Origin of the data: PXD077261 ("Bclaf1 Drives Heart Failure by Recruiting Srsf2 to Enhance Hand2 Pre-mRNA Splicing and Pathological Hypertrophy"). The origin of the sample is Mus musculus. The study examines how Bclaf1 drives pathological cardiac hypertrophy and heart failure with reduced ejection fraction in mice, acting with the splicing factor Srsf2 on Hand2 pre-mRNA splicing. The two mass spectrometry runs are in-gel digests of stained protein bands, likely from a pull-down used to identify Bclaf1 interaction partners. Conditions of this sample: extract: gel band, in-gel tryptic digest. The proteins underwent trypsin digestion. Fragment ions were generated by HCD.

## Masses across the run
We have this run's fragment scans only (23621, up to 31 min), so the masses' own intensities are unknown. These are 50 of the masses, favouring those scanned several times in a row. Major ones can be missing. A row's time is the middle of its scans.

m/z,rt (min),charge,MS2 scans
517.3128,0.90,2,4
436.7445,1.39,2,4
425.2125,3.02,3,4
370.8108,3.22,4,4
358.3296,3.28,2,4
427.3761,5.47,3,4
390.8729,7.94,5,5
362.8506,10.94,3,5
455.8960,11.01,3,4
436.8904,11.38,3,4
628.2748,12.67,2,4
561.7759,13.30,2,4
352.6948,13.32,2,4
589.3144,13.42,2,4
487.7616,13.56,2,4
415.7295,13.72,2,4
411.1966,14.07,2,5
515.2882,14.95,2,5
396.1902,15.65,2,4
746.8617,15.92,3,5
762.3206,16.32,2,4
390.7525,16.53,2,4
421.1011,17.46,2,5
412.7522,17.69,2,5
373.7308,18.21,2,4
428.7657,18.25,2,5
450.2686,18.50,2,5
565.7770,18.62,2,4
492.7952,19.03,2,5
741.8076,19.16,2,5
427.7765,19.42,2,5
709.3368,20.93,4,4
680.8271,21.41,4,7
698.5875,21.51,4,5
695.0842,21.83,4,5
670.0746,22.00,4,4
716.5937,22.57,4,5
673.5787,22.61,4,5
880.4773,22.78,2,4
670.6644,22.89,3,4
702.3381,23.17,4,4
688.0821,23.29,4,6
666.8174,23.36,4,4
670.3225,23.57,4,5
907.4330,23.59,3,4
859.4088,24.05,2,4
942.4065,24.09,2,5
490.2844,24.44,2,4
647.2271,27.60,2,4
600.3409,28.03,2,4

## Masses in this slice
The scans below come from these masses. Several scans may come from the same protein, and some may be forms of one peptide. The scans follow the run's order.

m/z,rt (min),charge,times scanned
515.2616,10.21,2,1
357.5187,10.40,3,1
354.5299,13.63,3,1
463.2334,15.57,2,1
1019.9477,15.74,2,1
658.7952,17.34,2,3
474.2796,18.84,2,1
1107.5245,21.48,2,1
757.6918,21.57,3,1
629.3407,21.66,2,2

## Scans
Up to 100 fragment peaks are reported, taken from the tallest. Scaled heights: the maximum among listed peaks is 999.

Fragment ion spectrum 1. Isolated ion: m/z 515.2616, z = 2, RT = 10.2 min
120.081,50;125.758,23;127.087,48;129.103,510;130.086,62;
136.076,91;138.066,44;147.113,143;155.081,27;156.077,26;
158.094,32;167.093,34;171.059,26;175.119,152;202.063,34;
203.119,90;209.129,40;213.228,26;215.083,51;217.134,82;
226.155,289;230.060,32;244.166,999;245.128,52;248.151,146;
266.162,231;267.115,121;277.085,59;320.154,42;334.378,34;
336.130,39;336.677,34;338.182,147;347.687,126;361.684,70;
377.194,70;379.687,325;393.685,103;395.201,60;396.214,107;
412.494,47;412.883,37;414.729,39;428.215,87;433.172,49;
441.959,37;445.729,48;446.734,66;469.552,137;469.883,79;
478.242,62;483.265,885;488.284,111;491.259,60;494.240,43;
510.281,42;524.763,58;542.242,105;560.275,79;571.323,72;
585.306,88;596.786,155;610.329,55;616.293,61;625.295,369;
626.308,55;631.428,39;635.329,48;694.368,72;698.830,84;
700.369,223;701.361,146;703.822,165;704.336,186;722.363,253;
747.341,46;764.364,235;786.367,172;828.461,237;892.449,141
Peaks accounted for: 147.113 y(1), 244.166 y(2), 488.284 y(4), 635.329 y(5), 764.364 y(6), 892.449 y(7), 446.734 y(7)++, 266.162 b(2), 395.201 b(3), 542.242 b(4), 320.154 b(5)++, 786.367 b(6), 393.685 b(6)++, 129.103 y(1)-H2O, 130.086 y(1)-NH3, 226.155 y(2)-H2O, 571.323 y(5)-CH4SO, 700.369 y(6)-CH4SO, 747.341 y(6)-NH3, 828.461 y(7)-CH4SO, 248.151 b(2)-H2O, 377.194 b(3)-H2O, 478.242 b(4)-CH4SO, 722.363 b(6)-CH4SO, 483.265 precursor-CH4SO++, 120.081 imm. F
Candidates: {"HKEM[Oxidation]PFPK": 0.99}
Source protein: Beta-casein (CSN2, P02666, Bos taurus), a common contaminant

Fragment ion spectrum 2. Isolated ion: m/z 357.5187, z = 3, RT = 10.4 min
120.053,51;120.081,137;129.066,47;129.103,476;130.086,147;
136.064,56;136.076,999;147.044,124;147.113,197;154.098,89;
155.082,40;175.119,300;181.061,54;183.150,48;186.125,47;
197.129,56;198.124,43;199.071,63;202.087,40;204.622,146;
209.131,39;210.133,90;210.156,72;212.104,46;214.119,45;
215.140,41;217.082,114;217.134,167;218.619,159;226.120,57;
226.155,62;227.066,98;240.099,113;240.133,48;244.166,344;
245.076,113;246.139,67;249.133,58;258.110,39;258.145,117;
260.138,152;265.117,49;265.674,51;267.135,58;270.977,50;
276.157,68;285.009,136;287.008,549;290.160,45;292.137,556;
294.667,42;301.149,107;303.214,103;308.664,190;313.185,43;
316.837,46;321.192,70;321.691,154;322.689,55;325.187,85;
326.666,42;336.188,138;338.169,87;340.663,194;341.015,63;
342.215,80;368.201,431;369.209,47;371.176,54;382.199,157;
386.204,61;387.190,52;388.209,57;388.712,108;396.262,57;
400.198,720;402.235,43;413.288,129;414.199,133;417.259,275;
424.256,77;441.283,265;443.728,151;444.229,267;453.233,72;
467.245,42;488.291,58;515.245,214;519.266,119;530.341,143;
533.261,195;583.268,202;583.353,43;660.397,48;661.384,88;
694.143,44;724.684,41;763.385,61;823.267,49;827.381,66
Peaks accounted for: 147.113 y(1), 244.166 y(2), 488.291 y(4), 226.120 y(5)+++, 467.245 y(7)++, 583.268 b(4), 292.137 b(4)++, 340.663 b(5)++, 827.381 b(6), 414.199 b(6)++, 129.103 y(1)-H2O, 130.086 y(1)-NH3, 226.155 y(2)-H2O, 249.133 b(2)-NH3, 120.081 imm. F
Candidates: {"HKEM[Carbamidomethyl]PFPK": 0.25, "HKE[Carbamidomethyl]MPFPK": 0.20}
The peaks do not settle the modification site.
Source protein: Beta-casein (CSN2, P02666, Bos taurus), a common contaminant, if the peptide is right

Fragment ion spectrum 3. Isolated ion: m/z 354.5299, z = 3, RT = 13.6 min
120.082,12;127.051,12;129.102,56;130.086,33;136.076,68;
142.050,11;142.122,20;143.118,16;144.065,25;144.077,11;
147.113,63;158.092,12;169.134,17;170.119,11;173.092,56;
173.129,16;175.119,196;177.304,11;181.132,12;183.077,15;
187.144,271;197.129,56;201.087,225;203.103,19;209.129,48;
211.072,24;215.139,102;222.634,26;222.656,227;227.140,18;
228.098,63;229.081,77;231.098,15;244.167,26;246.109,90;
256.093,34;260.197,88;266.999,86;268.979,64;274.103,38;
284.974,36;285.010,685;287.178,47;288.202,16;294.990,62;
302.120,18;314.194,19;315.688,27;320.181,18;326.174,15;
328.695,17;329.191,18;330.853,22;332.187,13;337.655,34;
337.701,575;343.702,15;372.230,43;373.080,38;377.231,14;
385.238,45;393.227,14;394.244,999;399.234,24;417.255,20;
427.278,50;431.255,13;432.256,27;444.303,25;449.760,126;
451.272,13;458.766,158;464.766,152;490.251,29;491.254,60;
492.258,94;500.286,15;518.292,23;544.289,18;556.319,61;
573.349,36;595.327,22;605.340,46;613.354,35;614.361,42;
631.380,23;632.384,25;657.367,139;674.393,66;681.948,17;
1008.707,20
Peaks accounted for: 175.119 y(1), 288.202 y(2), 444.303 y(3), 222.656 y(3)++, 573.349 y(4), 287.178 y(4)++, 674.393 y(5), 337.701 y(5)++, 394.244 y(6)++, 158.092 y(1)-NH3, 427.278 y(3)-NH3, 556.319 y(4)-NH3, 657.367 y(5)-NH3, 328.695 y(5)-H2O++, 329.191 y(5)-NH3++, 385.238 y(6)-H2O++, 399.234 int(ERL), 500.286 int(LTER)
Candidates: {"[Acetyl]-MTLTERLR": 0.99}
Source protein: Sterol regulatory element-binding protein cleavage-activating protein (Scap, Q6GQT6)

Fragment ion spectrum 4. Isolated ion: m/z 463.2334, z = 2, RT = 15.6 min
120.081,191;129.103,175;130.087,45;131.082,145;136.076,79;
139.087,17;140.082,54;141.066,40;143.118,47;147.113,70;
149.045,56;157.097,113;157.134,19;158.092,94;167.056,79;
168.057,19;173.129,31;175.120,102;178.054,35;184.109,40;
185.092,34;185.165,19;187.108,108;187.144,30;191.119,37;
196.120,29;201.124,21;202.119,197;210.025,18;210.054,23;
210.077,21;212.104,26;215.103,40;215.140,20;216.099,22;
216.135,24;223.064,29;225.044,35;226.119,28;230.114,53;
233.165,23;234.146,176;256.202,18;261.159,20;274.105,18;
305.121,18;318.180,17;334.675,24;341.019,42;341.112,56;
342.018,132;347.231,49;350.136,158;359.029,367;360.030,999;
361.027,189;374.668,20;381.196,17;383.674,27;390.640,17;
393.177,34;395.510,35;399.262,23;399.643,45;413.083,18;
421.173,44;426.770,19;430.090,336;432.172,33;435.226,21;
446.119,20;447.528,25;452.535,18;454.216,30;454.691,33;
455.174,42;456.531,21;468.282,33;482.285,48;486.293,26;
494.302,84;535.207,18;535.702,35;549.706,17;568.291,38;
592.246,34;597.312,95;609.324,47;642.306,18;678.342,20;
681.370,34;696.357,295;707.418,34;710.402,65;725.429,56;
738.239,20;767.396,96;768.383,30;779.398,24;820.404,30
Peaks accounted for: 147.113 y(1), 234.146 y(2), 347.231 y(3), 494.302 y(4), 609.324 y(5), 696.357 y(6), 767.396 y(7), 230.114 b(2), 432.172 b(4), 129.103 y(1)-H2O, 130.087 y(1)-NH3, 216.135 y(2)-H2O, 678.342 y(6)-H2O, 212.104 b(2)-H2O, 131.082 a(1), 202.119 a(2), 274.105 int(ASD), 350.136 int(SDF), 421.173 int(ASDF), 120.081 imm. F
Candidates: {"[Carbamidomethyl]-TASDFISK": 0.85}
Source protein: Gelsolin (Gsn, P13020)

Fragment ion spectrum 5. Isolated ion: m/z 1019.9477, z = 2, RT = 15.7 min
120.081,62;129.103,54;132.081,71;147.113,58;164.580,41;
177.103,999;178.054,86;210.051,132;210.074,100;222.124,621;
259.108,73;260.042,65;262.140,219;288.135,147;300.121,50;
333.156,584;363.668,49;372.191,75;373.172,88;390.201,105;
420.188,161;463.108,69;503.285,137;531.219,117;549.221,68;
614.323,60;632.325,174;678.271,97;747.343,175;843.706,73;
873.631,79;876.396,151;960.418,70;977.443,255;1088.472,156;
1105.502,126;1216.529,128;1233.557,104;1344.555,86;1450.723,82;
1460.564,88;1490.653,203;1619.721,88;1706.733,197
Peaks accounted for: 147.113 y(1), 262.140 y(2), 390.201 y(3), 503.285 y(4), 632.325 y(5), 747.343 y(6), 876.396 y(7), 977.443 y(8), 1105.502 y(9), 1233.557 y(10), 1490.653 y(12), 1619.721 y(13), 1706.733 y(14), 333.156 b(2), 420.188 b(3), 549.221 b(4), 678.271 b(5), 129.103 y(1)-H2O, 372.191 y(3)-H2O, 373.172 y(3)-NH3, 614.323 y(5)-H2O, 960.418 y(8)-NH3, 1088.472 y(9)-NH3, 1216.529 y(10)-NH3, 531.219 b(4)-H2O, 177.103 a(1), 120.081 imm. F
Candidates: {"[Carbamidomethyl]-FQSEEQQQTEDELQDK": 0.70}
Source protein: Beta-casein (CSN2, P02666, Bos taurus), a common contaminant, if the peptide is right

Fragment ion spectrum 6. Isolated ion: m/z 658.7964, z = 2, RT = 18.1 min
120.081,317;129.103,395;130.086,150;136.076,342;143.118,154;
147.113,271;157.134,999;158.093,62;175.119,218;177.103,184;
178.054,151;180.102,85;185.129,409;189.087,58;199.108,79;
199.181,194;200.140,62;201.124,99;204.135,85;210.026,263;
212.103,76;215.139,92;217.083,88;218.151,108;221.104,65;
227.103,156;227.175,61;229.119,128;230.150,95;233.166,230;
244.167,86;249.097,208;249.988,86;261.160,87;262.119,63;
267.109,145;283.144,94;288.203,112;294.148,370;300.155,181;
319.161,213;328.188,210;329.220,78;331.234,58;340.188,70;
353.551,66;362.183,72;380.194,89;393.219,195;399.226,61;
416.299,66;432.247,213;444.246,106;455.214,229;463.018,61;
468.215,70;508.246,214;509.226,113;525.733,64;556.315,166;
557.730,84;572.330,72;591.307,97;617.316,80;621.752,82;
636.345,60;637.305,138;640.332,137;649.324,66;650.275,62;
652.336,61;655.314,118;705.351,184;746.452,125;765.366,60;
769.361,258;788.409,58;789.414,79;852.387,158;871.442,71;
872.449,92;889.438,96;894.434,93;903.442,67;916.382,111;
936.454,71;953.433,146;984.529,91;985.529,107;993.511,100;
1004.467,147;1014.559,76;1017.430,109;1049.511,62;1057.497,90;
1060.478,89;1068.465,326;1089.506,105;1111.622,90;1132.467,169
Peaks accounted for: 147.113 y(1), 294.148 y(2), 393.219 y(3), 508.246 y(4), 655.314 y(5), 769.361 y(6), 916.382 y(7), 1017.430 y(8), 509.226 y(8)++, 1132.467 y(9), 185.129 b(2), 300.155 b(3), 129.103 y(1)-H2O, 130.086 y(1)-NH3, 230.150 y(2)-CH4SO, 329.220 y(3)-CH4SO, 444.246 y(4)-CH4SO, 637.305 y(5)-H2O, 1068.465 y(9)-CH4SO, 557.730 y(9)-H2O++, 157.134 a(2), 650.275 precursor-NH3++, 120.081 imm. F
Candidates: {"ALDTM[Oxidation]NFDVM[Oxidation]K": 0.99}
Source protein: Polyadenylate-binding protein (Pabpc4, Q6PHQ9)

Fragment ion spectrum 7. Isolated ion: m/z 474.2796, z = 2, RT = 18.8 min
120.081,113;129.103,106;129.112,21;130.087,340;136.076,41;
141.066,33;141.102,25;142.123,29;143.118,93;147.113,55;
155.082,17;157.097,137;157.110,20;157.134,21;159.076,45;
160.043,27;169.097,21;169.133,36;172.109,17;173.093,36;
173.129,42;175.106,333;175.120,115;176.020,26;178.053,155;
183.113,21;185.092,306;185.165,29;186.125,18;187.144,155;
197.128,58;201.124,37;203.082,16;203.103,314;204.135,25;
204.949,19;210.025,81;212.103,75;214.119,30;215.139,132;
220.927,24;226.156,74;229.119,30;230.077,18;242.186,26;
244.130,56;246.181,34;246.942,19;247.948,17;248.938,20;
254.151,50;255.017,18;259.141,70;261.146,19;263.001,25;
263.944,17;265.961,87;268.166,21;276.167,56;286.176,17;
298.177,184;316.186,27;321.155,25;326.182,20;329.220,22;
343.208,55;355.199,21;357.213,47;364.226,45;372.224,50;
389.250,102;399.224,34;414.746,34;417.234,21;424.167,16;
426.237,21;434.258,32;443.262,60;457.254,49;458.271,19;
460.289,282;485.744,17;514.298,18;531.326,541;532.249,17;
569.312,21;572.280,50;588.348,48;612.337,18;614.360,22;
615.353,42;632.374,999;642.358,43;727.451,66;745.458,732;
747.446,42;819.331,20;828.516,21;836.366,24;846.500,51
Peaks accounted for: 147.113 y(1), 632.374 y(5), 745.458 y(6), 846.500 y(7), 203.103 b(2), 316.186 b(3), 129.103 y(1)-H2O, 130.087 y(1)-NH3, 242.186 y(2)-H2O, 615.353 y(5)-NH3, 828.516 y(7)-H2O, 414.746 y(7)-H2O++, 185.092 b(2)-H2O, 298.177 b(3)-H2O, 175.106 a(2), 187.144 int(TL-CO), 197.128 int(TL-H2O), 215.139 int(TL)
Candidates: {"TTLLQMLK": 0.75}
Source protein: Small COPII coat GTPase SAR1A (Sar1a, P36536), if the peptide is right

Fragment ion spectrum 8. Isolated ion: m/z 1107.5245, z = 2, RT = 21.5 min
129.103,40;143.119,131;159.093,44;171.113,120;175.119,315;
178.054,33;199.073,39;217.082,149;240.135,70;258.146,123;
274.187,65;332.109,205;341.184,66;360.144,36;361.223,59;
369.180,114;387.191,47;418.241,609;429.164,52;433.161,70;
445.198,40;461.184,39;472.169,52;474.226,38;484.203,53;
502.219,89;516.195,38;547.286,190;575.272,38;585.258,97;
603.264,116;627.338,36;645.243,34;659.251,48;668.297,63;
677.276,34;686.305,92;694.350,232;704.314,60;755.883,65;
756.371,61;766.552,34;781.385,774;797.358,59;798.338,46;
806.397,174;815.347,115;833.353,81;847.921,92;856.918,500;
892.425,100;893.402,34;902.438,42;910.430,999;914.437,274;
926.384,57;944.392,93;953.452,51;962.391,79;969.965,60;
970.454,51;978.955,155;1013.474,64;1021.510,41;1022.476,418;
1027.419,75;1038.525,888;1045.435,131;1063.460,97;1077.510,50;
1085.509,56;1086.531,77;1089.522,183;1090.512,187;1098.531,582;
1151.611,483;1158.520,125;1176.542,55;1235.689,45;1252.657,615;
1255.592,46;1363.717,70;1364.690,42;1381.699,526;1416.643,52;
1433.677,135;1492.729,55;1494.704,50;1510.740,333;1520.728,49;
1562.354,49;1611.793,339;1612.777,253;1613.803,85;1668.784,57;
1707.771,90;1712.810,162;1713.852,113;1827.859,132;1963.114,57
Peaks accounted for: 175.119 y(1), 274.187 y(2), 361.223 y(3), 418.241 y(4), 547.286 y(5), 694.350 y(6), 781.385 y(7), 910.430 y(8), 1038.525 y(9), 1151.611 y(10), 1252.657 y(11), 1381.699 y(12), 1510.740 y(13), 755.883 y(13)++, 1611.793 y(14), 806.397 y(14)++, 1712.810 y(15), 856.918 y(15)++, 1827.859 y(16), 914.437 y(16)++, 978.955 y(17)++, 1022.476 y(18)++, 171.113 b(2), 258.146 b(3), 387.191 b(4), 502.219 b(5), 603.264 b(6), 704.314 b(7), 833.353 b(8), 962.391 b(9), 1063.460 b(10), 1176.542 b(11), 1433.677 b(13), 892.425 y(8)-H2O, 893.402 y(8)-NH3, 1021.510 y(9)-NH3, 1364.690 y(12)-NH3, 1492.729 y(13)-H2O, 847.921 y(15)-H2O++, 969.965 y(17)-H2O++, 970.454 y(17)-NH3++, 1013.474 y(18)-H2O++, 240.135 b(3)-H2O, 369.180 b(4)-H2O, 484.203 b(5)-H2O, 585.258 b(6)-H2O, 686.305 b(7)-H2O, 815.347 b(8)-H2O, 944.392 b(9)-H2O, 1045.435 b(10)-H2O, 1158.520 b(11)-H2O, 1416.643 b(13)-NH3, 143.119 a(2), 575.272 a(6), 1098.531 precursor-H2O++, 199.073 int(SE-H2O), 217.082 int(SE), 332.109 int(SED), 360.144 int(TEE), 433.161 int(SEDT)
Candidates: {"GLSEDTTEETLKESFEGSVR": 0.99}
Source protein: Nucleolin (Ncl, P09405)

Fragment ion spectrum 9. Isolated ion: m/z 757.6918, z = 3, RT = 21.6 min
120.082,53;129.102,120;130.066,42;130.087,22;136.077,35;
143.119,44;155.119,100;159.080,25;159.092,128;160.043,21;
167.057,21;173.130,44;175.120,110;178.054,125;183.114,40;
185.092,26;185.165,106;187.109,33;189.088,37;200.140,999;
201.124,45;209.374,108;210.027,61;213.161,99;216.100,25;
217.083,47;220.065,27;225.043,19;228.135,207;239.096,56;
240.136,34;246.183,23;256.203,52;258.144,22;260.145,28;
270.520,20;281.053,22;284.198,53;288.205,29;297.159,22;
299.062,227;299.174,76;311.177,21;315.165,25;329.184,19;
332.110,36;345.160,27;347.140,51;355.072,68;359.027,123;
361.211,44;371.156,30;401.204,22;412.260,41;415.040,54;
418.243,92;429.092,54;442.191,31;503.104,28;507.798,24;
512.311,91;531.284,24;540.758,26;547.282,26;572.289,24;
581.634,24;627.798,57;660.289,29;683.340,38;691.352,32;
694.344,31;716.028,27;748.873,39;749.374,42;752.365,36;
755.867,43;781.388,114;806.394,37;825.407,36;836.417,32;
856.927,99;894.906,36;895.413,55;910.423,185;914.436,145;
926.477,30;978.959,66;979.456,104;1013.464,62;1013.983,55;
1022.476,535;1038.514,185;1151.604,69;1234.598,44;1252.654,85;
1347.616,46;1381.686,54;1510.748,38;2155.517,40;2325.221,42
Relative to scan 8, this peptide measures about 57.02 Da heavier. Shared peaks include scan 8's y(12), y(13), y(13)++, y(14)++, y(15)++, y(16)++, y(17)++ and y(18)++. Shifted by that mass: that scan's b(2) to 228.135, b(3) to 315.165, b(6) to 660.289.
Peaks accounted for: 175.120 y(1), 418.243 y(4), 547.282 y(5), 694.344 y(6), 781.388 y(7), 910.423 y(8), 1038.514 y(9), 1151.604 y(10), 1252.654 y(11), 1381.686 y(12), 691.352 y(12)++, 1510.748 y(13), 755.867 y(13)++, 806.394 y(14)++, 856.927 y(15)++, 914.436 y(16)++, 978.959 y(17)++, 1022.476 y(18)++, 228.135 b(2), 315.165 b(3), 660.289 b(6), 1013.464 y(18)-H2O++, 297.159 b(3)-H2O, 200.140 a(2), 173.130 int(LS-CO), 183.114 int(LS-H2O), 187.109 int(SV), 189.088 int(SE-CO), 201.124 int(LS), 217.083 int(SE), 240.136 int(KE-H2O), 258.144 int(KE), 332.110 int(SED), 120.082 imm. F, 979.456 y(17)++ 13C
Candidates: {"[Carbamidomethyl]-GLSEDTTEETLKESFEGSVR": 0.65}
Source protein: Nucleolin (Ncl, P09405), if the peptide is right

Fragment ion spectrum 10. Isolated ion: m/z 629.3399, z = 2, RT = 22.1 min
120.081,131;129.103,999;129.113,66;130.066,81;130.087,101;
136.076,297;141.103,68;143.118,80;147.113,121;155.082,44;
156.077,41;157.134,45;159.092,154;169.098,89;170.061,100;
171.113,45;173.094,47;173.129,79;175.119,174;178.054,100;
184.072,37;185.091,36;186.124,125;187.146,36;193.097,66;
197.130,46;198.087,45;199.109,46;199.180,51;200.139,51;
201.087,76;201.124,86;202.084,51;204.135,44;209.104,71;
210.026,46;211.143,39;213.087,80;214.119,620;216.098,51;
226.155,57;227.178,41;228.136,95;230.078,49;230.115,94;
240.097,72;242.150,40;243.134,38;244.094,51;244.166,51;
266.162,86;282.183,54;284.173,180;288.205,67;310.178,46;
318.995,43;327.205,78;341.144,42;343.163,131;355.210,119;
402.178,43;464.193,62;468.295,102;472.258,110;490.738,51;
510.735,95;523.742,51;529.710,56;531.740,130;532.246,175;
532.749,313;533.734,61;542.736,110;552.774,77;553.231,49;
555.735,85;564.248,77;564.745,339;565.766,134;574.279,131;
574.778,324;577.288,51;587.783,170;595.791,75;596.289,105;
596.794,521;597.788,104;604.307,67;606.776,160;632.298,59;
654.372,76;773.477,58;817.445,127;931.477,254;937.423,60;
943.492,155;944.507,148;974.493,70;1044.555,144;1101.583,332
Peaks accounted for: 147.113 y(1), 284.173 y(2), 355.210 y(3), 468.295 y(4), 654.372 y(5), 817.445 y(6), 931.477 y(7), 1044.555 y(8), 1101.583 y(9), 214.119 b(2), 327.205 b(3), 604.307 b(5), 974.493 b(8), 130.087 y(1)-NH3, 266.162 y(2)-H2O, 129.103 a(1), 186.124 a(2), 464.193 int(NYW), 136.076 imm. Y, 159.092 imm. W
Candidates: {"[Carbamidomethyl]-VGINYWLAHK": 0.85}
Source protein: Alpha-lactalbumin (LALBA, P00711, Bos taurus), a common contaminant

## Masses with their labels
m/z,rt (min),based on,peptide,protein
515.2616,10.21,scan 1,HKEM[Oxidation]PFPK,"CSN2 of Bos taurus, a contaminant"
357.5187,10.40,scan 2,HKEM[Carbamidomethyl]PFPK (only a guess),"CSN2 of Bos taurus, a contaminant, if the peptide is right"
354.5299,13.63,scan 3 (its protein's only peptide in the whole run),[Acetyl]-MTLTERLR,Scap (rests on one peptide)
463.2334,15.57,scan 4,[Carbamidomethyl]-TASDFISK,Gsn
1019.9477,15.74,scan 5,[Carbamidomethyl]-FQSEEQQQTEDELQDK (uncertain),"CSN2 of Bos taurus, a contaminant, if the peptide is right"
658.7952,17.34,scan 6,ALDTM[Oxidation]NFDVM[Oxidation]K,Pabpc4
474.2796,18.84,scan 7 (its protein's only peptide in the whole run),TTLLQMLK (uncertain),"Sar1a, if the peptide is right (rests on one peptide)"
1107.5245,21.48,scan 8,GLSEDTTEETLKESFEGSVR,Ncl
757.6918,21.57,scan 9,[Carbamidomethyl]-GLSEDTTEETLKESFEGSVR (uncertain),"Ncl, if the peptide is right"
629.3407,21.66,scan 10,[Carbamidomethyl]-VGINYWLAHK,"LALBA of Bos taurus, a contaminant"